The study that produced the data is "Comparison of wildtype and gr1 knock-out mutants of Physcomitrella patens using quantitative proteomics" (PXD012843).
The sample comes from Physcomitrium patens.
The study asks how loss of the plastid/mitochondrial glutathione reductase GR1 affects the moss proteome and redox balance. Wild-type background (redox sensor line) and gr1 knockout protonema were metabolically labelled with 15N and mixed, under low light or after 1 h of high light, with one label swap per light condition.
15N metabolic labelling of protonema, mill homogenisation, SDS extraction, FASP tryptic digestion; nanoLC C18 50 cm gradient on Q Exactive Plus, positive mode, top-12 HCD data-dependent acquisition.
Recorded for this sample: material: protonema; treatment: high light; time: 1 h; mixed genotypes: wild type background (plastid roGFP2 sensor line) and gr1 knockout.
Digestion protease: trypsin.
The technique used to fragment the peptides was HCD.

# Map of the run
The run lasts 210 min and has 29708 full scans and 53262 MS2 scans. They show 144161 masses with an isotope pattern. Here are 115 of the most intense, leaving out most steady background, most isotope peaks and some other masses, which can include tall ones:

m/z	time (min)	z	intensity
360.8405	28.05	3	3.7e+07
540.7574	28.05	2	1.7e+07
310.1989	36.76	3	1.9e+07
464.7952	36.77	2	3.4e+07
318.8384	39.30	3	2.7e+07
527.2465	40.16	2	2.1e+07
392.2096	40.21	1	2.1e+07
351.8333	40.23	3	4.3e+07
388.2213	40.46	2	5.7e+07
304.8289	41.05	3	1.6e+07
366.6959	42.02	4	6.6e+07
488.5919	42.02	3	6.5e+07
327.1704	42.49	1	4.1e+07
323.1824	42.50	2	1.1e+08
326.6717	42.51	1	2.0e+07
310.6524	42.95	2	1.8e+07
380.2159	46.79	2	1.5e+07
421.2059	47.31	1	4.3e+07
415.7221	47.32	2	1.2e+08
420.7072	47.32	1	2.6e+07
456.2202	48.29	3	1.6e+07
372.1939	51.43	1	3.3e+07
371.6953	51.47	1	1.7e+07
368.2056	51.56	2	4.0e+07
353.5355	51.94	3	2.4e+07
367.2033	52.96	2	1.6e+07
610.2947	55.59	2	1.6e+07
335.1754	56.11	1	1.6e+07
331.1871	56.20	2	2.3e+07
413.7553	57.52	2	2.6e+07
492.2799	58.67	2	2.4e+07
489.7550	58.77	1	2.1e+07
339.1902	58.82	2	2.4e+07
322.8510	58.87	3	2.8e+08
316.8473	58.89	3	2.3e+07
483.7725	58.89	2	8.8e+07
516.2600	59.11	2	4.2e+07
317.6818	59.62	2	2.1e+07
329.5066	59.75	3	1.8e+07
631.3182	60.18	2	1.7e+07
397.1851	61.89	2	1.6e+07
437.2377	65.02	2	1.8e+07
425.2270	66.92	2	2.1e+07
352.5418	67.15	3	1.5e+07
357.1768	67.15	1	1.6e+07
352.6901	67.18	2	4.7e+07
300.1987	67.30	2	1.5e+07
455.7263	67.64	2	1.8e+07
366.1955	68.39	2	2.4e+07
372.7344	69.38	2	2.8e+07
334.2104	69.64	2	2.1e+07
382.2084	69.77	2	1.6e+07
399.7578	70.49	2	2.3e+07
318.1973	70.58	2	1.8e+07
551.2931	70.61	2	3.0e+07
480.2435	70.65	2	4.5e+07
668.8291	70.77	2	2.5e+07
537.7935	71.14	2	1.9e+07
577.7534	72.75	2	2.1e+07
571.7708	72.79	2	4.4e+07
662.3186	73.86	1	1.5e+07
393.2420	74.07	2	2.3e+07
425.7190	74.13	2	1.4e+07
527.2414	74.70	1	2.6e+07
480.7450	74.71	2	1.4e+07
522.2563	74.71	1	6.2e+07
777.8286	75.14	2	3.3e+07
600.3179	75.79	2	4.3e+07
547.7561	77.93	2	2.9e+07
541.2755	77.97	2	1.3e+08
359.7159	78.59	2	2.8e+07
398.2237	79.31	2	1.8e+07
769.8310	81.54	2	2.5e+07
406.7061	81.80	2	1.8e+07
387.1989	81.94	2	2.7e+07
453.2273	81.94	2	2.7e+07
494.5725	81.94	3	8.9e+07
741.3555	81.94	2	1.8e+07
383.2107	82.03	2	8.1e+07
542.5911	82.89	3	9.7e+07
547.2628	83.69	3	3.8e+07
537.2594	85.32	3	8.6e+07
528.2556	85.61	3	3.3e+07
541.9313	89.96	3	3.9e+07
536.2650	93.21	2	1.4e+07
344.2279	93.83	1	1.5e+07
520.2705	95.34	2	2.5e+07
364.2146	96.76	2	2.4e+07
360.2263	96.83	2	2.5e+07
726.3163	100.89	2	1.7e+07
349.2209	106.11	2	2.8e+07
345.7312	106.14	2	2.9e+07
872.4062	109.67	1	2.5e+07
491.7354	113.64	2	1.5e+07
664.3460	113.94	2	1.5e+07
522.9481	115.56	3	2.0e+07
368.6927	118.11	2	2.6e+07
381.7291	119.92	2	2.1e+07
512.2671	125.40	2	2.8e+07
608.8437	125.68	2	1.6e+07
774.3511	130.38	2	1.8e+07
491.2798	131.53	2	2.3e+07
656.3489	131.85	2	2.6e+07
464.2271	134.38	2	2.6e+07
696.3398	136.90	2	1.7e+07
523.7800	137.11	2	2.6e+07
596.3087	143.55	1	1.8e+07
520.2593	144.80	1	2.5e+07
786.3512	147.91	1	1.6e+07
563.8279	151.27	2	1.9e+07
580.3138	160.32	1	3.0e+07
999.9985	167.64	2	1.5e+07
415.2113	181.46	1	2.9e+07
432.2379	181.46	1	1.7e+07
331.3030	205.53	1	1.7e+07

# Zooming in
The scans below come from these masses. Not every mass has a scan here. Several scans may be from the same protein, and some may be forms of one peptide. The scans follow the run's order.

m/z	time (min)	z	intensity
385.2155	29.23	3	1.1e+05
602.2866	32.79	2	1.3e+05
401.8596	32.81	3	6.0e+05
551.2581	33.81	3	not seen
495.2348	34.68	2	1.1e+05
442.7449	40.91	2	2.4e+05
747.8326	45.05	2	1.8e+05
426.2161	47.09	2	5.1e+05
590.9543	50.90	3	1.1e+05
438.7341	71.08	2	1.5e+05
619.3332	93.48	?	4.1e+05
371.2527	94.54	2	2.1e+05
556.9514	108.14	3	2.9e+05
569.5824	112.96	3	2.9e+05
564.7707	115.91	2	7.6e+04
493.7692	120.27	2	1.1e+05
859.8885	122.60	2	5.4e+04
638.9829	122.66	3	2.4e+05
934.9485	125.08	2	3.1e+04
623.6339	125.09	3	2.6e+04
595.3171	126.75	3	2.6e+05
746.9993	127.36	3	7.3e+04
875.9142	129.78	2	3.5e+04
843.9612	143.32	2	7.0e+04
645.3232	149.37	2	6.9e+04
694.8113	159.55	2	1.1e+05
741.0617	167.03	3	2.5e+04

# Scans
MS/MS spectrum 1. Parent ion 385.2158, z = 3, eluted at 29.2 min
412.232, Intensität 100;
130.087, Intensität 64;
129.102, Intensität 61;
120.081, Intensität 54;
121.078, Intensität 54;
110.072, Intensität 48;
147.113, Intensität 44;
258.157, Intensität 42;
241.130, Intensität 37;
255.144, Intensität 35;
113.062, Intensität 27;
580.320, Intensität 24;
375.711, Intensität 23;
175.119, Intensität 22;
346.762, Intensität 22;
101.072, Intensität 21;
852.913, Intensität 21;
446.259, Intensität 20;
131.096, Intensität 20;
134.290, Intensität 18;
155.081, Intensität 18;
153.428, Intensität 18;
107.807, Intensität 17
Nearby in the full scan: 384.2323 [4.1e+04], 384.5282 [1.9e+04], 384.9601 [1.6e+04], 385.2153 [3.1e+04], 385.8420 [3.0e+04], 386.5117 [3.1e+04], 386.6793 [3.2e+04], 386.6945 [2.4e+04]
Putative peptide: TRPGPAQEAVK - 99%
Source protein: Charged multivesicular body protein 5 (LOC112278433, A9S7L6)
Peak assignments:
412.232, Intensität 100 b4;
130.087, Intensität 64 y1-NH3;
129.102, Intensität 61 y1-H2O;
120.081, Intensität 54 ?;
121.078, Intensität 54 ?;
110.072, Intensität 48 ?;
147.113, Intensität 44 y1;
258.157, Intensität 42 b2;
241.130, Intensität 37 b2-NH3;
255.144, Intensität 35 b5^2;
113.062, Intensität 27 ?;
580.320, Intensität 24 b6;
375.711, Intensität 23 ?;
175.119, Intensität 22 ?;
346.762, Intensität 22 ?;
101.072, Intensität 21 imm. Q;
852.913, Intensität 21 ?;
446.259, Intensität 20 y4;
131.096, Intensität 20 ?;
134.290, Intensität 18 ?;
155.081, Intensität 18 int PG;
153.428, Intensität 18 ?;
107.807, Intensität 17 ?

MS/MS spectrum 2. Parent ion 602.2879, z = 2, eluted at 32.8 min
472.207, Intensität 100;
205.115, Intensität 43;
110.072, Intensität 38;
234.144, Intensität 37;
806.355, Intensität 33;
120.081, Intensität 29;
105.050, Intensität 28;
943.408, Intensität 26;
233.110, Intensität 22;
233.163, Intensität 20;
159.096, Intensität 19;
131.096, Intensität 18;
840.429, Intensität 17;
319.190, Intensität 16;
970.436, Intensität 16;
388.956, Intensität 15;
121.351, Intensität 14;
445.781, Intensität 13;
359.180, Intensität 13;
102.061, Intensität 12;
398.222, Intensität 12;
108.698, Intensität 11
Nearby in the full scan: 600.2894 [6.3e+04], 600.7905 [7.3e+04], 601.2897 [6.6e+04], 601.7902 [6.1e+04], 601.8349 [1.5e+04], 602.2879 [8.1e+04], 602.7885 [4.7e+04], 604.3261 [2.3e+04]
Putative peptide: FLHEEQGESK - 90%
Source protein: Phosphoinositide phospholipase C (LOC112273218, A9TA87)
Peak assignments:
472.207, Intensität 100 y8^2;
205.115, Intensität 43 ?;
110.072, Intensität 38 imm. H;
234.144, Intensität 37 y2;
806.355, Intensität 33 y7;
120.081, Intensität 29 imm. F;
105.050, Intensität 28 ?;
943.408, Intensität 26 y8;
233.110, Intensität 22 ?;
233.163, Intensität 20 a2;
159.096, Intensität 19 ?;
131.096, Intensität 18 ?;
840.429, Intensität 17 ?;
319.190, Intensität 16 ?;
970.436, Intensität 16 b8;
388.956, Intensität 15 ?;
121.351, Intensität 14 ?;
445.781, Intensität 13 ?;
359.180, Intensität 13 ?;
102.061, Intensität 12 ?;
398.222, Intensität 12 b3;
108.698, Intensität 11 ?

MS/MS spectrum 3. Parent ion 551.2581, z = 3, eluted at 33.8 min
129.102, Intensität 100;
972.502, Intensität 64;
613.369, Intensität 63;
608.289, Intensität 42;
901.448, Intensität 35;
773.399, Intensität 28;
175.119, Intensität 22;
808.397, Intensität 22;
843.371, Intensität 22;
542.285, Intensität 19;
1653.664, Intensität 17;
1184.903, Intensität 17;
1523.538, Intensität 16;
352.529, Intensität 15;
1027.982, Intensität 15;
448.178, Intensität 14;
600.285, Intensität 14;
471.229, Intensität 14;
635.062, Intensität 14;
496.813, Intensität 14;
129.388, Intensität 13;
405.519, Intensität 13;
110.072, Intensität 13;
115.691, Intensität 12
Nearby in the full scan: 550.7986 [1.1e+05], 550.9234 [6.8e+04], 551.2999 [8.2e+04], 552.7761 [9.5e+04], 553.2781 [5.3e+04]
Putative peptide: REGQENESLSDTASK as its M+1 isotope - 90%
Source protein: Phosphoinositide phospholipase C (LOC112273218, A9TA87)
Peak assignments:
129.102, Intensität 100 y1-H2O;
972.502, Intensität 64 ?;
613.369, Intensität 63 ?;
608.289, Intensität 42 y6;
901.448, Intensität 35 ?;
773.399, Intensität 28 ?;
175.119, Intensität 22 ?;
808.397, Intensität 22 y8;
843.371, Intensität 22 b7;
542.285, Intensität 19 ?;
1653.664, Intensität 17 ?;
1184.903, Intensität 17 ?;
1523.538, Intensität 16 ?;
352.529, Intensität 15 ?;
1027.982, Intensität 15 ?;
448.178, Intensität 14 ?;
600.285, Intensität 14 b5;
471.229, Intensität 14 b4;
635.062, Intensität 14 ?;
496.813, Intensität 14 ?;
129.388, Intensität 13 ?;
405.519, Intensität 13 ?;
110.072, Intensität 13 ?;
115.691, Intensität 12 ?

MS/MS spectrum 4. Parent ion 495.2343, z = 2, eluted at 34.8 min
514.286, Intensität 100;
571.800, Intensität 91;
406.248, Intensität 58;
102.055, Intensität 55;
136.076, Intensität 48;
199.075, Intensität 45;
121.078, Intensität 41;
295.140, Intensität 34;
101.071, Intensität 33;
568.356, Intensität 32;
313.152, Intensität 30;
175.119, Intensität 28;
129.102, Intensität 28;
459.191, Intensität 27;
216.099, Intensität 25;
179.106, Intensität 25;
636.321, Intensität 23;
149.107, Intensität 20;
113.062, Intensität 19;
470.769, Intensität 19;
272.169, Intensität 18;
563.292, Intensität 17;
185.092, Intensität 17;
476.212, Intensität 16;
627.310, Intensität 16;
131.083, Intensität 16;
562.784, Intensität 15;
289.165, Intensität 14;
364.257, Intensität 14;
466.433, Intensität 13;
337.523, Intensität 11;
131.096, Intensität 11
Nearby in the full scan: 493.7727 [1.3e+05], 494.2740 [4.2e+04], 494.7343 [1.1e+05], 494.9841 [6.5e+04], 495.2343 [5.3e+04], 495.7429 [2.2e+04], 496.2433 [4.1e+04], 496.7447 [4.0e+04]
Putative peptide: unidentified

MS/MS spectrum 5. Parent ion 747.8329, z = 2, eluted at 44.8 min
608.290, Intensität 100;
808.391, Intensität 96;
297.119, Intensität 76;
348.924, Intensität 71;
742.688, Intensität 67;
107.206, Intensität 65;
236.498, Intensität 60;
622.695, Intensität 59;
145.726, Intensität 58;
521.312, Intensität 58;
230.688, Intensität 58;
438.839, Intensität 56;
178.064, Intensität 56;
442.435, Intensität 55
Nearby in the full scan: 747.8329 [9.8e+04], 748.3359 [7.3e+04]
Putative peptide: EGQENESLSDTASK - 60%
Source protein: Phosphoinositide phospholipase C (LOC112273218, A9TA87), if the peptide is right
Peak assignments:
608.290, Intensität 100 y6;
808.391, Intensität 96 y8;
297.119, Intensität 76 b3-H2O;
348.924, Intensität 71 ?;
742.688, Intensität 67 ?;
107.206, Intensität 65 ?;
236.498, Intensität 60 ?;
622.695, Intensität 59 ?;
145.726, Intensität 58 ?;
521.312, Intensität 58 ?;
230.688, Intensität 58 ?;
438.839, Intensität 56 ?;
178.064, Intensität 56 ?;
442.435, Intensität 55 ?

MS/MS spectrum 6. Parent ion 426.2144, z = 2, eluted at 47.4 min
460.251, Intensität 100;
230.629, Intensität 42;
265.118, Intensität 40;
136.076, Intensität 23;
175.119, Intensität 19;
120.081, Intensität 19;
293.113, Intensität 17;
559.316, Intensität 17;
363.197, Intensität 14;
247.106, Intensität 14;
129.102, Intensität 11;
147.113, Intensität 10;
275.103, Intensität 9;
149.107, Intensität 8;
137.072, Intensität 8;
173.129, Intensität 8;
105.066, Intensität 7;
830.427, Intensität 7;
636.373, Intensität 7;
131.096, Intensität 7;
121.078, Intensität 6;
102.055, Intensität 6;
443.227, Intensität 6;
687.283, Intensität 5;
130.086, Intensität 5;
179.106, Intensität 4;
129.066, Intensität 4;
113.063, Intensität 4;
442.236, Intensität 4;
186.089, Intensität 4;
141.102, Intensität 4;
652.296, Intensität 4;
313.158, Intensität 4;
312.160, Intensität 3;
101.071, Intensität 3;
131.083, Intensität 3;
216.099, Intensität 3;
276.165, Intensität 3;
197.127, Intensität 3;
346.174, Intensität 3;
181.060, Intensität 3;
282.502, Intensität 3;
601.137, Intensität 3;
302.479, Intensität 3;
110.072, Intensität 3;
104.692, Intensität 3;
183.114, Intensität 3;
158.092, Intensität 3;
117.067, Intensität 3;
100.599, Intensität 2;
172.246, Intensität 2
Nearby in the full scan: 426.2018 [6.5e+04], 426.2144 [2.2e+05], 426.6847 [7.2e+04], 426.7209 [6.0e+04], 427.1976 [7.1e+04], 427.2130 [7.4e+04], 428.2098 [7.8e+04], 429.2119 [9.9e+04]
Putative peptide: EYVPSTR - 90%
Source protein: 2-oxoglutarate dehydrogenase, mitochondrial (LOC112275989, A0A2K1IIE6)
Peak assignments:
460.251, Intensität 100 y4;
230.629, Intensität 42 y4^2;
265.118, Intensität 40 a2;
136.076, Intensität 23 imm. Y;
175.119, Intensität 19 y1;
120.081, Intensität 19 ?;
293.113, Intensität 17 b2;
559.316, Intensität 17 y5;
363.197, Intensität 14 y3;
247.106, Intensität 14 ?;
129.102, Intensität 11 ?;
147.113, Intensität 10 ?;
275.103, Intensität 9 b2-H2O;
149.107, Intensität 8 ?;
137.072, Intensität 8 ?;
173.129, Intensität 8 ?;
105.066, Intensität 7 ?;
830.427, Intensität 7 ?;
636.373, Intensität 7 ?;
131.096, Intensität 7 ?;
121.078, Intensität 6 ?;
102.055, Intensität 6 a1;
443.227, Intensität 6 y4-NH3;
687.283, Intensität 5 ?;
130.086, Intensität 5 ?;
179.106, Intensität 4 ?;
129.066, Intensität 4 ?;
113.063, Intensität 4 ?;
442.236, Intensität 4 y4-H2O;
186.089, Intensität 4 ?;
141.102, Intensität 4 ?;
652.296, Intensität 4 ?;
313.158, Intensität 4 ?;
312.160, Intensität 3 ?;
101.071, Intensität 3 ?;
131.083, Intensität 3 ?;
216.099, Intensität 3 ?;
276.165, Intensität 3 y2;
197.127, Intensität 3 int VP;
346.174, Intensität 3 y3-NH3;
181.060, Intensität 3 ?;
282.502, Intensität 3 ?;
601.137, Intensität 3 ?;
302.479, Intensität 3 ?;
110.072, Intensität 3 ?;
104.692, Intensität 3 ?;
183.114, Intensität 3 ?;
158.092, Intensität 3 y1-NH3;
117.067, Intensität 3 ?;
100.599, Intensität 2 ?;
172.246, Intensität 2 ?

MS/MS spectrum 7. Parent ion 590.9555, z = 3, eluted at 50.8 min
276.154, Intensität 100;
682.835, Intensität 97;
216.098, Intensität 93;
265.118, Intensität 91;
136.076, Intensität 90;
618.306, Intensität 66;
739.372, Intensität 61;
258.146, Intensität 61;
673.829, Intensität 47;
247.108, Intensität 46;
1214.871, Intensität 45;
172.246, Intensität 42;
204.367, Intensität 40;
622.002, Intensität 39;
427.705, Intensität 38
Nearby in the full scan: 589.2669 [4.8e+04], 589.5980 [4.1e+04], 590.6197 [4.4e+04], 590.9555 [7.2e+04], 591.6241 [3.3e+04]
Putative peptide: EYLESTAVDKKDDEK as its M+1 isotope - 90%
Source protein: Phosphoinositide phospholipase C (LOC112273218, A9TA87)
Peak assignments:
276.154, Intensität 100 y2;
682.835, Intensität 97 y12^2;
216.098, Intensität 93 ?;
265.118, Intensität 91 a2;
136.076, Intensität 90 imm. Y;
618.306, Intensität 66 y11^2;
739.372, Intensität 61 y13^2;
258.146, Intensität 61 y2-H2O;
673.829, Intensität 47 y12-H2O^2;
247.108, Intensität 46 ?;
1214.871, Intensität 45 ?;
172.246, Intensität 42 ?;
204.367, Intensität 40 ?;
622.002, Intensität 39 ?;
427.705, Intensität 38 ?

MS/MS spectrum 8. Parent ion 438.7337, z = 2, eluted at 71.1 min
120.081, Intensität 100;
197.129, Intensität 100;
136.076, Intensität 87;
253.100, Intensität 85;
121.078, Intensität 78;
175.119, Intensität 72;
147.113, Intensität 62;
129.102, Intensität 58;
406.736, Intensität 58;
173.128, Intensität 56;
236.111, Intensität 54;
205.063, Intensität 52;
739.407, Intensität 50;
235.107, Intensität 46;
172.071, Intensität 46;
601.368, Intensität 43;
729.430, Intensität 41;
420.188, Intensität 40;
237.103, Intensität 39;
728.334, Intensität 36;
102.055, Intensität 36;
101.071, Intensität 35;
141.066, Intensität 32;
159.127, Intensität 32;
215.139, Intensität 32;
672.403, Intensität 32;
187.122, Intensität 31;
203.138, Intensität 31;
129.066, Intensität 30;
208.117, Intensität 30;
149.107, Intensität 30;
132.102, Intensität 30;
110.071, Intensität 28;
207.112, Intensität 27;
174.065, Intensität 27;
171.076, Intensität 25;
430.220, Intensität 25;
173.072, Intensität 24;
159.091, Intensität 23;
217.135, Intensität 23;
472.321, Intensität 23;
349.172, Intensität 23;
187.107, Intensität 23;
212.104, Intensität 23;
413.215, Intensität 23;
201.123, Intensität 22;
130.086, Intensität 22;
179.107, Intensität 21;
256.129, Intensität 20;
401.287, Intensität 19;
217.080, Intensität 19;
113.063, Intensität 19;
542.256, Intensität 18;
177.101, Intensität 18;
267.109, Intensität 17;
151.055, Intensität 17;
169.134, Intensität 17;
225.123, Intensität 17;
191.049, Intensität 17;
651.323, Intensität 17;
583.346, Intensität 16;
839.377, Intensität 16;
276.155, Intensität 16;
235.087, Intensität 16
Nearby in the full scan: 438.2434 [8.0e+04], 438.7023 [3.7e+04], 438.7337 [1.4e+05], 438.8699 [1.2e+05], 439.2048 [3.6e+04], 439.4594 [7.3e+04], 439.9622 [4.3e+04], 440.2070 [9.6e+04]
Putative peptide: M[+15.9949]GAEALLR - 90%
Source protein: Phosphoinositide phospholipase C (LOC112273218, A9TA87)
Peak assignments:
120.081, Intensität 100 ?;
197.129, Intensität 100 ?;
136.076, Intensität 87 ?;
253.100, Intensität 85 ?;
121.078, Intensität 78 ?;
175.119, Intensität 72 y1;
147.113, Intensität 62 ?;
129.102, Intensität 58 ?;
406.736, Intensität 58 prec-CH4SO^2;
173.128, Intensität 56 ?;
236.111, Intensität 54 ?;
205.063, Intensität 52 b2;
739.407, Intensität 50 ?;
235.107, Intensität 46 ?;
172.071, Intensität 46 ?;
601.368, Intensität 43 y5;
729.430, Intensität 41 y7;
420.188, Intensität 40 ?;
237.103, Intensität 39 ?;
728.334, Intensität 36 ?;
102.055, Intensität 36 imm. E;
101.071, Intensität 35 ?;
141.066, Intensität 32 b2-CH4SO;
159.127, Intensität 32 ?;
215.139, Intensität 32 ?;
672.403, Intensität 32 y6;
187.122, Intensität 31 ?;
203.138, Intensität 31 ?;
129.066, Intensität 30 ?;
208.117, Intensität 30 ?;
149.107, Intensität 30 ?;
132.102, Intensität 30 ?;
110.071, Intensität 28 ?;
207.112, Intensität 27 ?;
174.065, Intensität 27 ?;
171.076, Intensität 25 ?;
430.220, Intensität 25 prec-NH3^2;
173.072, Intensität 24 ?;
159.091, Intensität 23 ?;
217.135, Intensität 23 ?;
472.321, Intensität 23 y4;
349.172, Intensität 23 ?;
187.107, Intensität 23 ?;
212.104, Intensität 23 b3-CH4SO;
413.215, Intensität 23 ?;
201.123, Intensität 22 ?;
130.086, Intensität 22 ?;
179.107, Intensität 21 ?;
256.129, Intensität 20 ?;
401.287, Intensität 19 y3;
217.080, Intensität 19 ?;
113.063, Intensität 19 ?;
542.256, Intensität 18 ?;
177.101, Intensität 18 ?;
267.109, Intensität 17 ?;
151.055, Intensität 17 ?;
169.134, Intensität 17 ?;
225.123, Intensität 17 ?;
191.049, Intensität 17 ?;
651.323, Intensität 17 ?;
583.346, Intensität 16 y5-H2O;
839.377, Intensität 16 ?;
276.155, Intensität 16 ?;
235.087, Intensität 16 ?

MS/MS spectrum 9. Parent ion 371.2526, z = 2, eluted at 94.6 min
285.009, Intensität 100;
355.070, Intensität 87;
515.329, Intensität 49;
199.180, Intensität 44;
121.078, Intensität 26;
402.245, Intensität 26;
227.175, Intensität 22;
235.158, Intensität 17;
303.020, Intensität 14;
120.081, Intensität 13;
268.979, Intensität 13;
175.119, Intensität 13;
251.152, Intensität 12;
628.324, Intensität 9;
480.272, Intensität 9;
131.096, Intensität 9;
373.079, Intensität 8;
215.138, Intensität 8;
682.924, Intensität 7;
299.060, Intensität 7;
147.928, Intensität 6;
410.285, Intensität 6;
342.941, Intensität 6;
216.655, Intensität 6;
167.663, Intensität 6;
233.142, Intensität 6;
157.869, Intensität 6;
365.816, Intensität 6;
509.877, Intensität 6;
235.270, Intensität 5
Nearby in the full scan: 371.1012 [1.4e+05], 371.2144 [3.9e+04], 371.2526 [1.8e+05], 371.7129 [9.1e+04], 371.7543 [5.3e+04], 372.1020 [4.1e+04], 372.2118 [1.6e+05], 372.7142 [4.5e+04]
Putative peptide: LLIAGVR - 60%; IIIAGVR - 30%
Source protein: Phosphoinositide phospholipase C (LOC112273218, A9TA87)
Peak assignments, taking the likeliest candidate:
285.009, Intensität 100 ?;
355.070, Intensität 87 ?;
515.329, Intensität 49 y5;
199.180, Intensität 44 a2;
121.078, Intensität 26 ?;
402.245, Intensität 26 y4;
227.175, Intensität 22 b2;
235.158, Intensität 17 ?;
303.020, Intensität 14 ?;
120.081, Intensität 13 ?;
268.979, Intensität 13 ?;
175.119, Intensität 13 y1;
251.152, Intensität 12 ?;
628.324, Intensität 9 ?;
480.272, Intensität 9 ?;
131.096, Intensität 9 ?;
373.079, Intensität 8 ?;
215.138, Intensität 8 ?;
682.924, Intensität 7 ?;
299.060, Intensität 7 ?;
147.928, Intensität 6 ?;
410.285, Intensität 6 ?;
342.941, Intensität 6 ?;
216.655, Intensität 6 ?;
167.663, Intensität 6 ?;
233.142, Intensität 6 ?;
157.869, Intensität 6 ?;
365.816, Intensität 6 ?;
509.877, Intensität 6 ?;
235.270, Intensität 5 ?

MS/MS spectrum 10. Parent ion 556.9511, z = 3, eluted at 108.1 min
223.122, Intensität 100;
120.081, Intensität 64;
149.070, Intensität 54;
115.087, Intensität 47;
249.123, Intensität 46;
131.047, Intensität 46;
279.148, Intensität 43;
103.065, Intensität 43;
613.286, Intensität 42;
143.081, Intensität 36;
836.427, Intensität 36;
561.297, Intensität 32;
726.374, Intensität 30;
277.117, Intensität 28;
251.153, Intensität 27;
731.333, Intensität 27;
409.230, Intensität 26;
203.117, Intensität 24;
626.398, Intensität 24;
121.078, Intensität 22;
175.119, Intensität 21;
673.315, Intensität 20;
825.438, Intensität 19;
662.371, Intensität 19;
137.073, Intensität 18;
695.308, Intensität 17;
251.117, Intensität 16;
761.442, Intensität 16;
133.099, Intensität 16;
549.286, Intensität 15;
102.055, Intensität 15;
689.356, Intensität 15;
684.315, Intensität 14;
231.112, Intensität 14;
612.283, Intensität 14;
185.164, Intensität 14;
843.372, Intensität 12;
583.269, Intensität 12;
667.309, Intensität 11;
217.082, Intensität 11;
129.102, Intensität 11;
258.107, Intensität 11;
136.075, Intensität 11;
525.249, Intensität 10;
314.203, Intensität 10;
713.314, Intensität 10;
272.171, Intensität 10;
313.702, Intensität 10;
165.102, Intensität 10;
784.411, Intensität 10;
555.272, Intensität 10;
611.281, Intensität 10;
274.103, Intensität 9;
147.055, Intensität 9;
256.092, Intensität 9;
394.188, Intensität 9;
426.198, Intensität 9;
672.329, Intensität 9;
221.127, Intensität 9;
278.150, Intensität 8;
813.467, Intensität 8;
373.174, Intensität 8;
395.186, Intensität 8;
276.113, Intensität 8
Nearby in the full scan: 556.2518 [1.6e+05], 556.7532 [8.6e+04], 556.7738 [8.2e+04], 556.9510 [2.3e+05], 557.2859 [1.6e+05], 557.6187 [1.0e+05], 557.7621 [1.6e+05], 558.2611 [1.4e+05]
Putative peptide: AADTGVESIVIGM[+15.9949]PHR - 99%
Source protein: 2-oxoglutarate dehydrogenase, mitochondrial (LOC112275989, A0A2K1IIE6)
Peak assignments:
223.122, Intensität 100 ?;
120.081, Intensität 64 ?;
149.070, Intensität 54 ?;
115.087, Intensität 47 a2;
249.123, Intensität 46 ?;
131.047, Intensität 46 ?;
279.148, Intensität 43 ?;
103.065, Intensität 43 ?;
613.286, Intensität 42 y5;
143.081, Intensität 36 b2;
836.427, Intensität 36 ?;
561.297, Intensität 32 ?;
726.374, Intensität 30 y6;
277.117, Intensität 28 ?;
251.153, Intensität 27 ?;
731.333, Intensität 27 ?;
409.230, Intensität 26 y3;
203.117, Intensität 24 ?;
626.398, Intensität 24 ?;
121.078, Intensität 22 ?;
175.119, Intensität 21 y1;
673.315, Intensität 20 ?;
825.438, Intensität 19 y7;
662.371, Intensität 19 y6-CH4SO;
137.073, Intensität 18 ?;
695.308, Intensität 17 ?;
251.117, Intensität 16 ?;
761.442, Intensität 16 y7-CH4SO;
133.099, Intensität 16 ?;
549.286, Intensität 15 y5-CH4SO;
102.055, Intensität 15 imm. E;
689.356, Intensität 15 ?;
684.315, Intensität 14 ?;
231.112, Intensität 14 ?;
612.283, Intensität 14 ?;
185.164, Intensität 14 ?;
843.372, Intensität 12 ?;
583.269, Intensität 12 ?;
667.309, Intensität 11 ?;
217.082, Intensität 11 ?;
129.102, Intensität 11 ?;
258.107, Intensität 11 b3;
136.075, Intensität 11 ?;
525.249, Intensität 10 ?;
314.203, Intensität 10 ?;
713.314, Intensität 10 b8-H2O;
272.171, Intensität 10 ?;
313.702, Intensität 10 ?;
165.102, Intensität 10 ?;
784.411, Intensität 10 ?;
555.272, Intensität 10 ?;
611.281, Intensität 10 ?;
274.103, Intensität 9 int DTG;
147.055, Intensität 9 ?;
256.092, Intensität 9 int DTG-H2O;
394.188, Intensität 9 ?;
426.198, Intensität 9 ?;
672.329, Intensität 9 ?;
221.127, Intensität 9 ?;
278.150, Intensität 8 ?;
813.467, Intensität 8 ?;
373.174, Intensität 8 int DTGV;
395.186, Intensität 8 ?;
276.113, Intensität 8 ?

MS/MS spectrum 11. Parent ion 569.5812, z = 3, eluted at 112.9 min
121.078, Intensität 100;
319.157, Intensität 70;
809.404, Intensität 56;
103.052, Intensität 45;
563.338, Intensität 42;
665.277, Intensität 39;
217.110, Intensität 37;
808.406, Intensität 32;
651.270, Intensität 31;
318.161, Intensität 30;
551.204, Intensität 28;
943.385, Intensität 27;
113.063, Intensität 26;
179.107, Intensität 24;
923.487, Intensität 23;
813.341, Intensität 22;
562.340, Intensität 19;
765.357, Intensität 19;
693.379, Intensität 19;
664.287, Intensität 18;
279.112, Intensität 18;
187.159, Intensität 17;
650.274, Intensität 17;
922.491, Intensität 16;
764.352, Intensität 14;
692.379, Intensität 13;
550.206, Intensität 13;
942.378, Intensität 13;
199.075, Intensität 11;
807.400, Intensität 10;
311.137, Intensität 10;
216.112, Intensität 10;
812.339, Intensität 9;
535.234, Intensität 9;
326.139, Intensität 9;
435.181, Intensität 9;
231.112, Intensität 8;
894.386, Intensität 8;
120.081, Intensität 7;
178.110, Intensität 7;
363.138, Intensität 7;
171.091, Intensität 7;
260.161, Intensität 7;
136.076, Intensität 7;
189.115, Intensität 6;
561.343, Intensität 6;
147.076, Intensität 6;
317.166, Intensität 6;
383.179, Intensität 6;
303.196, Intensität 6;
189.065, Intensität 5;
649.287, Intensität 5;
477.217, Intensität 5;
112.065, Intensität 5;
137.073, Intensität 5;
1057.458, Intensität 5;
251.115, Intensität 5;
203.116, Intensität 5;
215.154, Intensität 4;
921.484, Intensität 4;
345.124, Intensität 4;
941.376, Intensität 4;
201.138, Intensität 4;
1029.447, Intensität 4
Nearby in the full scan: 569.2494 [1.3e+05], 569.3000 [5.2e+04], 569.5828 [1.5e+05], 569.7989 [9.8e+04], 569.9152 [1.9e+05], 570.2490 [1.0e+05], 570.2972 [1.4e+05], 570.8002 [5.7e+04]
Putative peptide: M[+15.9949]YLPEYEDTESWK - 75%
Source protein: cytokinin dehydrogenase (LOC112276425, A0A2K1IGQ7), if the peptide is right
Peak assignments:
121.078, Intensität 100 ?;
319.157, Intensität 70 ?;
809.404, Intensität 56 ?;
103.052, Intensität 45 ?;
563.338, Intensität 42 ?;
665.277, Intensität 39 ?;
217.110, Intensität 37 ?;
808.406, Intensität 32 ?;
651.270, Intensität 31 ?;
318.161, Intensität 30 ?;
551.204, Intensität 28 ?;
943.385, Intensität 27 ?;
113.063, Intensität 26 ?;
179.107, Intensität 24 ?;
923.487, Intensität 23 ?;
813.341, Intensität 22 b6;
562.340, Intensität 19 ?;
765.357, Intensität 19 y6;
693.379, Intensität 19 ?;
664.287, Intensität 18 ?;
279.112, Intensität 18 ?;
187.159, Intensität 17 ?;
650.274, Intensität 17 b5;
922.491, Intensität 16 ?;
764.352, Intensität 14 ?;
692.379, Intensität 13 ?;
550.206, Intensität 13 ?;
942.378, Intensität 13 b7;
199.075, Intensität 11 ?;
807.400, Intensität 10 ?;
311.137, Intensität 10 ?;
216.112, Intensität 10 ?;
812.339, Intensität 9 ?;
535.234, Intensität 9 ?;
326.139, Intensität 9 ?;
435.181, Intensität 9 ?;
231.112, Intensität 8 ?;
894.386, Intensität 8 y7;
120.081, Intensität 7 ?;
178.110, Intensität 7 ?;
363.138, Intensität 7 ?;
171.091, Intensität 7 ?;
260.161, Intensität 7 ?;
136.076, Intensität 7 imm. Y;
189.115, Intensität 6 ?;
561.343, Intensität 6 ?;
147.076, Intensität 6 ?;
317.166, Intensität 6 ?;
383.179, Intensität 6 y6^2;
303.196, Intensität 6 ?;
189.065, Intensität 5 ?;
649.287, Intensität 5 ?;
477.217, Intensität 5 ?;
112.065, Intensität 5 ?;
137.073, Intensität 5 ?;
1057.458, Intensität 5 y8;
251.115, Intensität 5 ?;
203.116, Intensität 5 ?;
215.154, Intensität 4 ?;
921.484, Intensität 4 ?;
345.124, Intensität 4 ?;
941.376, Intensität 4 ?;
201.138, Intensität 4 ?;
1029.447, Intensität 4 ?

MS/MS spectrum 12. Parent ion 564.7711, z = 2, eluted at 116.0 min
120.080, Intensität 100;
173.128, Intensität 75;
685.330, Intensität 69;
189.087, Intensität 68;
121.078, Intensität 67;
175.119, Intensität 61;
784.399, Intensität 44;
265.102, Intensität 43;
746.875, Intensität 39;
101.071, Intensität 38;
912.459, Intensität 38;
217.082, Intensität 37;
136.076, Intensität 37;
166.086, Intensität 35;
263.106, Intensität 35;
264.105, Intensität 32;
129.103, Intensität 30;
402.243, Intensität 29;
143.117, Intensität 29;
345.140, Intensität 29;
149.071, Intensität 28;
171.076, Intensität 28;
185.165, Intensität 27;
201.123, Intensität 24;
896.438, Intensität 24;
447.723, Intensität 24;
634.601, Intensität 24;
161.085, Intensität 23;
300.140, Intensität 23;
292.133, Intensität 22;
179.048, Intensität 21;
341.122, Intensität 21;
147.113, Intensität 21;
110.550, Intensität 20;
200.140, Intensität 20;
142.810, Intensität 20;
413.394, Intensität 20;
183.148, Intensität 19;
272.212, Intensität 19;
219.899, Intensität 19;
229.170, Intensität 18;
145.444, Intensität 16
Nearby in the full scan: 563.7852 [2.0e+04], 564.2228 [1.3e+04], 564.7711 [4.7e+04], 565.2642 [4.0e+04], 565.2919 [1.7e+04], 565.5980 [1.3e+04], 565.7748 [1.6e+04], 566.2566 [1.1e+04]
Putative peptide: SEQVESFFR - 98%
Source protein: ERD4-related membrane protein (LOC112286841, A0A2K1K1T5)
Peak assignments:
120.080, Intensität 100 imm. F;
173.128, Intensität 75 ?;
685.330, Intensität 69 y5;
189.087, Intensität 68 a2;
121.078, Intensität 67 ?;
175.119, Intensität 61 y1;
784.399, Intensität 44 y6;
265.102, Intensität 43 ?;
746.875, Intensität 39 ?;
101.071, Intensität 38 imm. Q;
912.459, Intensität 38 y7;
217.082, Intensität 37 b2;
136.076, Intensität 37 ?;
166.086, Intensität 35 ?;
263.106, Intensität 35 ?;
264.105, Intensität 32 ?;
129.103, Intensität 30 ?;
402.243, Intensität 29 ?;
143.117, Intensität 29 ?;
345.140, Intensität 29 b3;
149.071, Intensität 28 ?;
171.076, Intensität 28 ?;
185.165, Intensität 27 ?;
201.123, Intensität 24 ?;
896.438, Intensität 24 ?;
447.723, Intensität 24 y7-H2O^2;
634.601, Intensität 24 ?;
161.085, Intensität 23 ?;
300.140, Intensität 23 ?;
292.133, Intensität 22 ?;
179.048, Intensität 21 ?;
341.122, Intensität 21 ?;
147.113, Intensität 21 ?;
110.550, Intensität 20 ?;
200.140, Intensität 20 ?;
142.810, Intensität 20 ?;
413.394, Intensität 20 ?;
183.148, Intensität 19 ?;
272.212, Intensität 19 ?;
219.899, Intensität 19 ?;
229.170, Intensität 18 ?;
145.444, Intensität 16 ?

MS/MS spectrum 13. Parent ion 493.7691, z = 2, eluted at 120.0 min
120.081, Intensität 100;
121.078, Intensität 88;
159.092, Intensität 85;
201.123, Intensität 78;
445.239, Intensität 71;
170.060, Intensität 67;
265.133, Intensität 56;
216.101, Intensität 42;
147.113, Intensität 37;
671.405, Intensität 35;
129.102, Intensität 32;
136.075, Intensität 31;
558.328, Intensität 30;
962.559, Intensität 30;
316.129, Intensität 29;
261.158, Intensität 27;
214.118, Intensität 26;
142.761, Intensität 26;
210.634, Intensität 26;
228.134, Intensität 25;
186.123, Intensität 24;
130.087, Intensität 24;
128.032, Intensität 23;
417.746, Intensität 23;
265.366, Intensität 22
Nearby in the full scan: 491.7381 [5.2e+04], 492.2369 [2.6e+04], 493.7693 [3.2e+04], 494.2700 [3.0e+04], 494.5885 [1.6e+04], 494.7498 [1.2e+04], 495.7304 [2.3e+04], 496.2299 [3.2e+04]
Putative peptide: WEILPSGGK - 99%
Source protein: Allyl alcohol dehydrogenase-like protein (PHYPA_018291, A0A2K1JH62)
Peak assignments:
120.081, Intensität 100 ?;
121.078, Intensität 88 ?;
159.092, Intensität 85 imm. W;
201.123, Intensität 78 ?;
445.239, Intensität 71 y5;
170.060, Intensität 67 ?;
265.133, Intensität 56 ?;
216.101, Intensität 42 ?;
147.113, Intensität 37 y1;
671.405, Intensität 35 y7;
129.102, Intensität 32 y1-H2O;
136.075, Intensität 31 ?;
558.328, Intensität 30 y6;
962.559, Intensität 30 ?;
316.129, Intensität 29 b2;
261.158, Intensität 27 y3;
214.118, Intensität 26 y5-H2O^2;
142.761, Intensität 26 ?;
210.634, Intensität 26 ?;
228.134, Intensität 25 ?;
186.123, Intensität 24 y2-H2O;
130.087, Intensität 24 y1-NH3;
128.032, Intensität 23 ?;
417.746, Intensität 23 ?;
265.366, Intensität 22 ?

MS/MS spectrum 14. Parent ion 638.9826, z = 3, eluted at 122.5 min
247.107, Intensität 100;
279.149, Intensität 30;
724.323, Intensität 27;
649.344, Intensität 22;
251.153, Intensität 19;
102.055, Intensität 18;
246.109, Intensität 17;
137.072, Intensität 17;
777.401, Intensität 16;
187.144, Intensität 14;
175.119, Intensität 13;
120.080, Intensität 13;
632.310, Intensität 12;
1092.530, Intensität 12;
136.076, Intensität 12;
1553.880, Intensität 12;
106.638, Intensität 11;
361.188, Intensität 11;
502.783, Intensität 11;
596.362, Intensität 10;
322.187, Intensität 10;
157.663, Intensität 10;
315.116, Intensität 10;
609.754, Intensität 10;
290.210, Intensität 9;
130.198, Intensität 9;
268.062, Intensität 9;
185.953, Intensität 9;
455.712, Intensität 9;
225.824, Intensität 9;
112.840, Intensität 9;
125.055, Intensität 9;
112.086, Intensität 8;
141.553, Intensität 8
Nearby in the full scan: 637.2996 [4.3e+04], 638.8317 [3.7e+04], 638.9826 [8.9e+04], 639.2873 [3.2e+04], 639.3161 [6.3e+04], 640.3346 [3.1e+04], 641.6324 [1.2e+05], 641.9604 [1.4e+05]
Putative peptide: HLSQEEVSDLQNNVFR - 99%
Source protein: 2-oxoglutarate dehydrogenase, mitochondrial (LOC112275989, A0A2K1IIE6)
Peak assignments:
247.107, Intensität 100 ?;
279.149, Intensität 30 ?;
724.323, Intensität 27 b6;
649.344, Intensität 22 y5;
251.153, Intensität 19 b2;
102.055, Intensität 18 imm. E;
246.109, Intensität 17 ?;
137.072, Intensität 17 ?;
777.401, Intensität 16 y6;
187.144, Intensität 14 ?;
175.119, Intensität 13 y1;
120.080, Intensität 13 imm. F;
632.310, Intensität 12 y5-NH3;
1092.530, Intensität 12 y9;
136.076, Intensität 12 ?;
1553.880, Intensität 12 ?;
106.638, Intensität 11 ?;
361.188, Intensität 11 int NVF;
502.783, Intensität 11 ?;
596.362, Intensität 10 ?;
322.187, Intensität 10 y2;
157.663, Intensität 10 ?;
315.116, Intensität 10 ?;
609.754, Intensität 10 ?;
290.210, Intensität 9 ?;
130.198, Intensität 9 ?;
268.062, Intensität 9 ?;
185.953, Intensität 9 ?;
455.712, Intensität 9 b8^2;
225.824, Intensität 9 ?;
112.840, Intensität 9 ?;
125.055, Intensität 9 ?;
112.086, Intensität 8 imm. R-NH3;
141.553, Intensität 8 ?

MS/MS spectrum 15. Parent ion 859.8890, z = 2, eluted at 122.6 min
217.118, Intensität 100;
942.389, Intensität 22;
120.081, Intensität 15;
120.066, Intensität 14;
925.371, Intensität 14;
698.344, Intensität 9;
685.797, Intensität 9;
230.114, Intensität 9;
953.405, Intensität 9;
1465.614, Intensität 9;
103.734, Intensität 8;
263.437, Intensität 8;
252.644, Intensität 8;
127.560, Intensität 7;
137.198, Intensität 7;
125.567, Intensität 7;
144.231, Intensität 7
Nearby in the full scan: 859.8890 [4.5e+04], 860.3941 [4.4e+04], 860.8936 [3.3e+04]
Putative peptide: FGHNEIDEPSFTQPT - 60%
Source protein: 2-oxoglutarate dehydrogenase, mitochondrial (LOC112275989, A0A2K1IIE6), if the peptide is right
Peak assignments:
217.118, Intensität 100 y2;
942.389, Intensität 22 b8;
120.081, Intensität 15 imm. F;
120.066, Intensität 14 y1;
925.371, Intensität 14 b8-NH3;
698.344, Intensität 9 ?;
685.797, Intensität 9 ?;
230.114, Intensität 9 int TQ;
953.405, Intensität 9 ?;
1465.614, Intensität 9 ?;
103.734, Intensität 8 ?;
263.437, Intensität 8 ?;
252.644, Intensität 8 ?;
127.560, Intensität 7 ?;
137.198, Intensität 7 ?;
125.567, Intensität 7 ?;
144.231, Intensität 7 ?

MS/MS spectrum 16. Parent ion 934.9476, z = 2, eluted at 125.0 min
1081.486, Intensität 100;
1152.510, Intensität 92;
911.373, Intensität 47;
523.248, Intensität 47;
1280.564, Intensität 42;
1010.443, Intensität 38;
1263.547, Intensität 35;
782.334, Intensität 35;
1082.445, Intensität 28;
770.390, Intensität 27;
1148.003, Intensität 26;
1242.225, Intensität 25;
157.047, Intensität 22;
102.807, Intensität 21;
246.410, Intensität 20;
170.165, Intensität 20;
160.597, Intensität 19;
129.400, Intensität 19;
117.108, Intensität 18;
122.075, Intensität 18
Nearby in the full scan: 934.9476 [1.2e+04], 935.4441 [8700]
Putative peptide: SSLTSLQAAVESGDSSSSR - 90%
Source protein: Maintenance of Photosystem II under High light 2 C-terminal domain-containing protein (LOC112276691, A0A2K1IFU5)
Peak assignments:
1081.486, Intensität 100 y11;
1152.510, Intensität 92 y12;
911.373, Intensität 47 y9;
523.248, Intensität 47 y5;
1280.564, Intensität 42 y13;
1010.443, Intensität 38 y10;
1263.547, Intensität 35 y13-NH3;
782.334, Intensität 35 y8;
1082.445, Intensität 28 ?;
770.390, Intensität 27 b8-H2O;
1148.003, Intensität 26 ?;
1242.225, Intensität 25 ?;
157.047, Intensität 22 ?;
102.807, Intensität 21 ?;
246.410, Intensität 20 ?;
170.165, Intensität 20 ?;
160.597, Intensität 19 ?;
129.400, Intensität 19 ?;
117.108, Intensität 18 ?;
122.075, Intensität 18 ?

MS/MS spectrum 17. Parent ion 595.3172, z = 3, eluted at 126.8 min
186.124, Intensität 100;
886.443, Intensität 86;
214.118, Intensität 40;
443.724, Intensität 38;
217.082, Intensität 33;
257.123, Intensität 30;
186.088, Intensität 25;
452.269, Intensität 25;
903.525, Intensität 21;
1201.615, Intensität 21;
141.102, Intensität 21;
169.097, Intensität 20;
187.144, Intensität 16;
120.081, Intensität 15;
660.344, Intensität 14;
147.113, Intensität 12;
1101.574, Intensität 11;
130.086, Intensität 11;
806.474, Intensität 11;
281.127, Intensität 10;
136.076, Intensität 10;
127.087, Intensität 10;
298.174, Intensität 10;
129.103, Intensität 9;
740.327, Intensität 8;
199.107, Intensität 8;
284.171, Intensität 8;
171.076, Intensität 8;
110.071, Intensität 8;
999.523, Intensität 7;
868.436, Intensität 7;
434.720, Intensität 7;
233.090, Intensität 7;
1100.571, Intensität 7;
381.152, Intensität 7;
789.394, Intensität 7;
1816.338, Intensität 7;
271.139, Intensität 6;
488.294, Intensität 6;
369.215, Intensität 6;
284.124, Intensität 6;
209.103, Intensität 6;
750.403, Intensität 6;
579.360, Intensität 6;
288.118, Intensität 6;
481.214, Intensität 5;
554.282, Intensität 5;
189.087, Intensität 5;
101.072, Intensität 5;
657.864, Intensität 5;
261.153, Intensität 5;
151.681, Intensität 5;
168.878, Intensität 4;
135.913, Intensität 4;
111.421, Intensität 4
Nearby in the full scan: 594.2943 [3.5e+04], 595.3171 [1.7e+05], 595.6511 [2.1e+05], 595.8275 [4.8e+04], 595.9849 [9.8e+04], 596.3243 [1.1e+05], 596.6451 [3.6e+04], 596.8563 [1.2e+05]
Putative peptide: NVGQAITTLPEGFTAHK - 99%
Source protein: 2-oxoglutarate dehydrogenase, mitochondrial (LOC112275989, A0A2K1IIE6)
Peak assignments:
186.124, Intensität 100 a2;
886.443, Intensität 86 y8;
214.118, Intensität 40 b2;
443.724, Intensität 38 y8^2;
217.082, Intensität 33 ?;
257.123, Intensität 30 int GQA;
186.088, Intensität 25 int GQ;
452.269, Intensität 25 ?;
903.525, Intensität 21 ?;
1201.615, Intensität 21 y11;
141.102, Intensität 21 ?;
169.097, Intensität 20 ?;
187.144, Intensität 16 ?;
120.081, Intensität 15 imm. F;
660.344, Intensität 14 y6;
147.113, Intensität 12 y1;
1101.574, Intensität 11 ?;
130.086, Intensität 11 y1-NH3;
806.474, Intensität 11 ?;
281.127, Intensität 10 ?;
136.076, Intensität 10 ?;
127.087, Intensität 10 ?;
298.174, Intensität 10 ?;
129.103, Intensität 9 y1-H2O;
740.327, Intensität 8 ?;
199.107, Intensität 8 ?;
284.171, Intensität 8 y2;
171.076, Intensität 8 ?;
110.071, Intensität 8 imm. H;
999.523, Intensität 7 y9;
868.436, Intensität 7 y8-H2O;
434.720, Intensität 7 y8-H2O^2;
233.090, Intensität 7 ?;
1100.571, Intensität 7 y10;
381.152, Intensität 7 ?;
789.394, Intensität 7 y7;
1816.338, Intensität 7 ?;
271.139, Intensität 6 b3;
488.294, Intensität 6 ?;
369.215, Intensität 6 ?;
284.124, Intensität 6 int PEG;
209.103, Intensität 6 int AH;
750.403, Intensität 6 ?;
579.360, Intensität 6 ?;
288.118, Intensität 6 ?;
481.214, Intensität 5 ?;
554.282, Intensität 5 ?;
189.087, Intensität 5 ?;
101.072, Intensität 5 imm. Q;
657.864, Intensität 5 ?;
261.153, Intensität 5 ?;
151.681, Intensität 5 ?;
168.878, Intensität 4 ?;
135.913, Intensität 4 ?;
111.421, Intensität 4 ?

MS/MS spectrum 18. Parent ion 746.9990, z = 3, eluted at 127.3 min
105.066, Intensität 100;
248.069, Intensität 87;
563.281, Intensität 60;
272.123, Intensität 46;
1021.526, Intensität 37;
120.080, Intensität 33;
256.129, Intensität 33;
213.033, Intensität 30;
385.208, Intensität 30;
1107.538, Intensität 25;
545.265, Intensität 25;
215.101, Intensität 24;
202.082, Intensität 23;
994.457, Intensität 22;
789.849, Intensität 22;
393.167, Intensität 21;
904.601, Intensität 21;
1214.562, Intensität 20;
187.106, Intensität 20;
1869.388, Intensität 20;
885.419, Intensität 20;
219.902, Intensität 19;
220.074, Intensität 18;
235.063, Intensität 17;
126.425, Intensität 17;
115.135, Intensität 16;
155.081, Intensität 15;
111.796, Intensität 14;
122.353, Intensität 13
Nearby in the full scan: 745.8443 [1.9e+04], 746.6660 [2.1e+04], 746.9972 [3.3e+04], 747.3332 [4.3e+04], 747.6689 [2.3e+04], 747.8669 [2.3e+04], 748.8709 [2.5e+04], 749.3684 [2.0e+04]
Putative peptide: SC[+57.0215]VSNLSEFDDVQGHPGFDK as its M+1 isotope - 60%
Source protein: 2-oxoglutarate dehydrogenase, mitochondrial (LOC112275989, A0A2K1IIE6), if the peptide is right
Peak assignments:
105.066, Intensität 100 ?;
248.069, Intensität 87 b2;
563.281, Intensität 60 y5;
272.123, Intensität 46 ?;
1021.526, Intensität 37 ?;
120.080, Intensität 33 imm. F;
256.129, Intensität 33 ?;
213.033, Intensität 30 ?;
385.208, Intensität 30 ?;
1107.538, Intensität 25 ?;
545.265, Intensität 25 y5-H2O;
215.101, Intensität 24 ?;
202.082, Intensität 23 ?;
994.457, Intensität 22 ?;
789.849, Intensität 22 ?;
393.167, Intensität 21 ?;
904.601, Intensität 21 ?;
1214.562, Intensität 20 y11;
187.106, Intensität 20 ?;
1869.388, Intensität 20 ?;
885.419, Intensität 20 y8;
219.902, Intensität 19 ?;
220.074, Intensität 18 a2;
235.063, Intensität 17 ?;
126.425, Intensität 17 ?;
115.135, Intensität 16 ?;
155.081, Intensität 15 ?;
111.796, Intensität 14 ?;
122.353, Intensität 13 ?

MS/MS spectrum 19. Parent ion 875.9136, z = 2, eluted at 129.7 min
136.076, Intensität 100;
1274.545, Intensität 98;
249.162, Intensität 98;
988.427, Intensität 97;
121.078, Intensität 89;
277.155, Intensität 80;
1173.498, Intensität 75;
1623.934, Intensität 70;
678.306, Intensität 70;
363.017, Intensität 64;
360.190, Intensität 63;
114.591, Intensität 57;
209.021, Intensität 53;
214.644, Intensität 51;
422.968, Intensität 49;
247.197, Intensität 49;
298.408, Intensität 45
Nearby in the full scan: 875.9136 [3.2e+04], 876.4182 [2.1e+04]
Putative peptide: LYTVTGQYFEEDSAK - 90%
Source protein: PsbP C-terminal domain-containing protein (LOC112280943, A9RK31)
Peak assignments:
136.076, Intensität 100 imm. Y;
1274.545, Intensität 98 y11;
249.162, Intensität 98 a2;
988.427, Intensität 97 y8;
121.078, Intensität 89 ?;
277.155, Intensität 80 b2;
1173.498, Intensität 75 y10;
1623.934, Intensität 70 ?;
678.306, Intensität 70 y6;
363.017, Intensität 64 ?;
360.190, Intensität 63 b3-H2O;
114.591, Intensität 57 ?;
209.021, Intensität 53 ?;
214.644, Intensität 51 ?;
422.968, Intensität 49 ?;
247.197, Intensität 49 ?;
298.408, Intensität 45 ?

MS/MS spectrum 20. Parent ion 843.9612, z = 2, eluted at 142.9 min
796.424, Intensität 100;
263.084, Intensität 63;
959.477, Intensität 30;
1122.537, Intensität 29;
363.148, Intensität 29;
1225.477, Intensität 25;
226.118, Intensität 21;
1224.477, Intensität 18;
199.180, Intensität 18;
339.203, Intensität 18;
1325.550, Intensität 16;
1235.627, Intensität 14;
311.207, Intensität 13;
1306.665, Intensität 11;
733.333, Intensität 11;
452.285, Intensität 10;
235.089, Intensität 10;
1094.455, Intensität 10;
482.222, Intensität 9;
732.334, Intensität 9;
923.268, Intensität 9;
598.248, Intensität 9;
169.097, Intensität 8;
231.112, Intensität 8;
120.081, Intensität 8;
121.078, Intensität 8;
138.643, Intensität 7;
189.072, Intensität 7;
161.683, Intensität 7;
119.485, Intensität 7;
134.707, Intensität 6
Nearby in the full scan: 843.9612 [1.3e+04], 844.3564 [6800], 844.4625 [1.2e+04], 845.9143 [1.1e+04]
Putative peptide: ILGPALYYPPTGEAPK - 90%
Source protein: Phosphoinositide phospholipase C (LOC112273218, A9TA87)
Peak assignments:
796.424, Intensität 100 y8;
263.084, Intensität 63 ?;
959.477, Intensität 30 y9;
1122.537, Intensität 29 y10;
363.148, Intensität 29 ?;
1225.477, Intensität 25 ?;
226.118, Intensität 21 int GPA;
1224.477, Intensität 18 ?;
199.180, Intensität 18 a2;
339.203, Intensität 18 int LGPA;
1325.550, Intensität 16 ?;
1235.627, Intensität 14 y11;
311.207, Intensität 13 ?;
1306.665, Intensität 11 y12;
733.333, Intensität 11 ?;
452.285, Intensität 10 b5;
235.089, Intensität 10 ?;
1094.455, Intensität 10 ?;
482.222, Intensität 9 int PPTGE;
732.334, Intensität 9 ?;
923.268, Intensität 9 ?;
598.248, Intensität 9 ?;
169.097, Intensität 8 ?;
231.112, Intensität 8 ?;
120.081, Intensität 8 ?;
121.078, Intensität 8 ?;
138.643, Intensität 7 ?;
189.072, Intensität 7 ?;
161.683, Intensität 7 ?;
119.485, Intensität 7 ?;
134.707, Intensität 6 ?

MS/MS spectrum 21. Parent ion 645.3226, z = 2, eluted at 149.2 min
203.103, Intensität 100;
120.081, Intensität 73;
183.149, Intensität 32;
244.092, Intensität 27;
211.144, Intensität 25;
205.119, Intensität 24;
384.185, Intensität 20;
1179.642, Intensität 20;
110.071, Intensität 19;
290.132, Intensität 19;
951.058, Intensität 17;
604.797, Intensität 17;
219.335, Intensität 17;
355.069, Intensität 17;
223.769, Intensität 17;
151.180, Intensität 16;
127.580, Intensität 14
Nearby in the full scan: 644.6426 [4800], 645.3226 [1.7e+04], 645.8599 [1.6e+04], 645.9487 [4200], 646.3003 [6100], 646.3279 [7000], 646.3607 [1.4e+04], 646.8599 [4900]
Putative peptide: ENLPTGQIFSPS - 70%
Source protein: Phosphoinositide phospholipase C (LOC112273218, A9TA87), if the peptide is right
Peak assignments:
203.103, Intensität 100 y2;
120.081, Intensität 73 imm. F;
183.149, Intensität 32 int LP-CO;
244.092, Intensität 27 b2;
211.144, Intensität 25 int LP;
205.119, Intensität 24 ?;
384.185, Intensität 20 int PTGQ;
1179.642, Intensität 20 ?;
110.071, Intensität 19 ?;
290.132, Intensität 19 y3;
951.058, Intensität 17 ?;
604.797, Intensität 17 ?;
219.335, Intensität 17 ?;
355.069, Intensität 17 ?;
223.769, Intensität 17 ?;
151.180, Intensität 16 ?;
127.580, Intensität 14 ?

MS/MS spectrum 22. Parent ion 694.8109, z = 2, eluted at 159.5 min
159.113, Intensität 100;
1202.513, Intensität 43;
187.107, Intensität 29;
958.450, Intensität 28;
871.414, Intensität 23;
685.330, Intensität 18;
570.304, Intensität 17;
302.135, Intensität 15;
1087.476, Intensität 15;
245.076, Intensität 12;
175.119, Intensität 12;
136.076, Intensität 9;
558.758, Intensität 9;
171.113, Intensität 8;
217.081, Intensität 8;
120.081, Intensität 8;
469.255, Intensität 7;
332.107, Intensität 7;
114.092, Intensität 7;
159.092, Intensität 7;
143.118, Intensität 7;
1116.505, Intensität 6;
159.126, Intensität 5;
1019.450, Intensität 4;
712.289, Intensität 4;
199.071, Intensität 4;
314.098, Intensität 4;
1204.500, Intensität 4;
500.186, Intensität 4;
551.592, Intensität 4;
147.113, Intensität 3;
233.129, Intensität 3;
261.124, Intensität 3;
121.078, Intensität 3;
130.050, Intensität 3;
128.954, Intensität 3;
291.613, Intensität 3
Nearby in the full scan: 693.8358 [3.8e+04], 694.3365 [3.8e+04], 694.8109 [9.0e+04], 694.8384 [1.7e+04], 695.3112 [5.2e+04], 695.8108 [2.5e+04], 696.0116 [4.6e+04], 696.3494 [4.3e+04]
Putative peptide: SVDESWDTFFR - 99%
Source protein: 2-oxoglutarate dehydrogenase, mitochondrial (LOC112275989, A0A2K1IIE6)
Peak assignments:
159.113, Intensität 100 a2;
1202.513, Intensität 43 y9;
187.107, Intensität 29 b2;
958.450, Intensität 28 y7;
871.414, Intensität 23 y6;
685.330, Intensität 18 y5;
570.304, Intensität 17 y4;
302.135, Intensität 15 b3;
1087.476, Intensität 15 y8;
245.076, Intensität 12 int DE;
175.119, Intensität 12 y1;
136.076, Intensität 9 ?;
558.758, Intensität 9 ?;
171.113, Intensität 8 ?;
217.081, Intensität 8 int ES;
120.081, Intensität 8 imm. F;
469.255, Intensität 7 y3;
332.107, Intensität 7 int DES;
114.092, Intensität 7 ?;
159.092, Intensität 7 imm. W;
143.118, Intensität 7 ?;
1116.505, Intensität 6 ?;
159.126, Intensität 5 ?;
1019.450, Intensität 4 ?;
712.289, Intensität 4 ?;
199.071, Intensität 4 int ES-H2O;
314.098, Intensität 4 int DES-H2O;
1204.500, Intensität 4 ?;
500.186, Intensität 4 ?;
551.592, Intensität 4 ?;
147.113, Intensität 3 ?;
233.129, Intensität 3 ?;
261.124, Intensität 3 ?;
121.078, Intensität 3 ?;
130.050, Intensität 3 ?;
128.954, Intensität 3 ?;
291.613, Intensität 3 ?

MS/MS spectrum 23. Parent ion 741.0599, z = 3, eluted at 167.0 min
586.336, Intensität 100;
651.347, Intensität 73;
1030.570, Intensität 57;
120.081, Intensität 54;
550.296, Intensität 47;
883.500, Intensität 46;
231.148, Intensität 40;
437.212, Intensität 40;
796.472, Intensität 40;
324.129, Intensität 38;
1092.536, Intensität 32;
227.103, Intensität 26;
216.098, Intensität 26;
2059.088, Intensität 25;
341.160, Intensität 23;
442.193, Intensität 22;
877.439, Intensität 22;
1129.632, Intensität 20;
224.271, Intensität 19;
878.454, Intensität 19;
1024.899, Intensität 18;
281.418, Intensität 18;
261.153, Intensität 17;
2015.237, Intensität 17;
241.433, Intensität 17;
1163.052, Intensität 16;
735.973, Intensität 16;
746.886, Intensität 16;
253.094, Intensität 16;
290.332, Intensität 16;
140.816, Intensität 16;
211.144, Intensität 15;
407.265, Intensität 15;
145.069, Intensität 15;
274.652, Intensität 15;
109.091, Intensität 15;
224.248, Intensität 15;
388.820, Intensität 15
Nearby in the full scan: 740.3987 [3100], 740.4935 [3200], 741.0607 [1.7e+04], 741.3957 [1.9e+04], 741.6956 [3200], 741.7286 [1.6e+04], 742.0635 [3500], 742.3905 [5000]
Putative peptide: DHALITPESQVFSPLPGWVK - 99%
Source protein: Cupin type-2 domain-containing protein (LOC112286678, A9RUJ1)
Peak assignments:
586.336, Intensität 100 y5;
651.347, Intensität 73 b6;
1030.570, Intensität 57 y9;
120.081, Intensität 54 imm. F;
550.296, Intensität 47 b5;
883.500, Intensität 46 y8;
231.148, Intensität 40 ?;
437.212, Intensität 40 b4;
796.472, Intensität 40 y7;
324.129, Intensität 38 b3;
1092.536, Intensität 32 b10;
227.103, Intensität 26 int PE;
216.098, Intensität 26 int SQ;
2059.088, Intensität 25 ?;
341.160, Intensität 23 int PGW;
442.193, Intensität 22 int PESQ;
877.439, Intensität 22 b8;
1129.632, Intensität 20 y10;
224.271, Intensität 19 ?;
878.454, Intensität 19 ?;
1024.899, Intensität 18 ?;
281.418, Intensität 18 ?;
261.153, Intensität 17 ?;
2015.237, Intensität 17 ?;
241.433, Intensität 17 ?;
1163.052, Intensität 16 ?;
735.973, Intensität 16 ?;
746.886, Intensität 16 ?;
253.094, Intensität 16 b2;
290.332, Intensität 16 ?;
140.816, Intensität 16 ?;
211.144, Intensität 15 int PL;
407.265, Intensität 15 ?;
145.069, Intensität 15 ?;
274.652, Intensität 15 ?;
109.091, Intensität 15 ?;
224.248, Intensität 15 ?;
388.820, Intensität 15 ?

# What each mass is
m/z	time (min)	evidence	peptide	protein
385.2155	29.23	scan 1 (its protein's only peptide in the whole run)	TRPGPAQEAVK	Charged multivesicular body protein 5 (A9S7L6) (rests on one peptide)
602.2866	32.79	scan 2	FLHEEQGESK	Phosphoinositide phospholipase C (A9TA87)
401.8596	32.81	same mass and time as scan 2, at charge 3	FLHEEQGESK	Phosphoinositide phospholipase C (A9TA87)
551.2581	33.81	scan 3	REGQENESLSDTASK as its M+1 isotope	Phosphoinositide phospholipase C (A9TA87)
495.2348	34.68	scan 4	unknown	-
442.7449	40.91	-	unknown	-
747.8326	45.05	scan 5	EGQENESLSDTASK (uncertain)	Phosphoinositide phospholipase C (A9TA87), if the peptide is right
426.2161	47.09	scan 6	EYVPSTR	2-oxoglutarate dehydrogenase, mitochondrial (A0A2K1IIE6)
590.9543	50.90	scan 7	EYLESTAVDKKDDEK as its M+1 isotope	Phosphoinositide phospholipase C (A9TA87)
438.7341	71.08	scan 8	M[+15.9949]GAEALLR	Phosphoinositide phospholipase C (A9TA87)
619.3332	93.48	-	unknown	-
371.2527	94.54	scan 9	LLIAGVR (I or L uncertain)	Phosphoinositide phospholipase C (A9TA87)
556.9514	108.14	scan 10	AADTGVESIVIGM[+15.9949]PHR	2-oxoglutarate dehydrogenase, mitochondrial (A0A2K1IIE6)
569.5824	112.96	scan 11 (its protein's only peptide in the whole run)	M[+15.9949]YLPEYEDTESWK (uncertain)	cytokinin dehydrogenase (A0A2K1IGQ7), if the peptide is right (rests on one peptide)
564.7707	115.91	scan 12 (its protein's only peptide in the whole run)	SEQVESFFR	ERD4-related membrane protein (A0A2K1K1T5) (rests on one peptide)
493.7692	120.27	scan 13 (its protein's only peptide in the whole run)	WEILPSGGK	Allyl alcohol dehydrogenase-like protein (A0A2K1JH62) (rests on one peptide)
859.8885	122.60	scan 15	FGHNEIDEPSFTQPT (uncertain)	2-oxoglutarate dehydrogenase, mitochondrial (A0A2K1IIE6), if the peptide is right
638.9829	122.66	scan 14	HLSQEEVSDLQNNVFR	2-oxoglutarate dehydrogenase, mitochondrial (A0A2K1IIE6)
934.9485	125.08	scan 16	SSLTSLQAAVESGDSSSSR	Maintenance of Photosystem II under High light 2 C-terminal domain-containing protein (A0A2K1IFU5)
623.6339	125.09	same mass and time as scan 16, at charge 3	SSLTSLQAAVESGDSSSSR	Maintenance of Photosystem II under High light 2 C-terminal domain-containing protein (A0A2K1IFU5)
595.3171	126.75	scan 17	NVGQAITTLPEGFTAHK	2-oxoglutarate dehydrogenase, mitochondrial (A0A2K1IIE6)
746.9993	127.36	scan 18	SC[+57.0215]VSNLSEFDDVQGHPGFDK as its M+1 isotope (uncertain)	2-oxoglutarate dehydrogenase, mitochondrial (A0A2K1IIE6), if the peptide is right
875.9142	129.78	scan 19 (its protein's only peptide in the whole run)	LYTVTGQYFEEDSAK	PsbP C-terminal domain-containing protein (A9RK31) (rests on one peptide)
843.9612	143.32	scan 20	ILGPALYYPPTGEAPK	Phosphoinositide phospholipase C (A9TA87)
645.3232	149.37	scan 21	ENLPTGQIFSPS (uncertain)	Phosphoinositide phospholipase C (A9TA87), if the peptide is right
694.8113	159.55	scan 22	SVDESWDTFFR	2-oxoglutarate dehydrogenase, mitochondrial (A0A2K1IIE6)
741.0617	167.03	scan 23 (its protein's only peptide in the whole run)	DHALITPESQVFSPLPGWVK	Cupin type-2 domain-containing protein (A9RUJ1) (rests on one peptide)

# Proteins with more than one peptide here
- Scans 2, 3, 7, 8, 9 and 20: 6 peptides of Phosphoinositide phospholipase C (LOC112273218, A9TA87). These scans cover residues 33-50, 214-229, 250-264, 274-288 and 490-496 of its 616 residues. Scans 5 and 21 may belong here too.
- Scans 6, 10, 14, 17 and 22: 5 peptides of 2-oxoglutarate dehydrogenase, mitochondrial (LOC112275989, A0A2K1IIE6). These scans cover residues 111-121, 305-320, 561-576, 587-593 and 624-640 of its 1043 residues. Scans 15 and 18 may belong here too.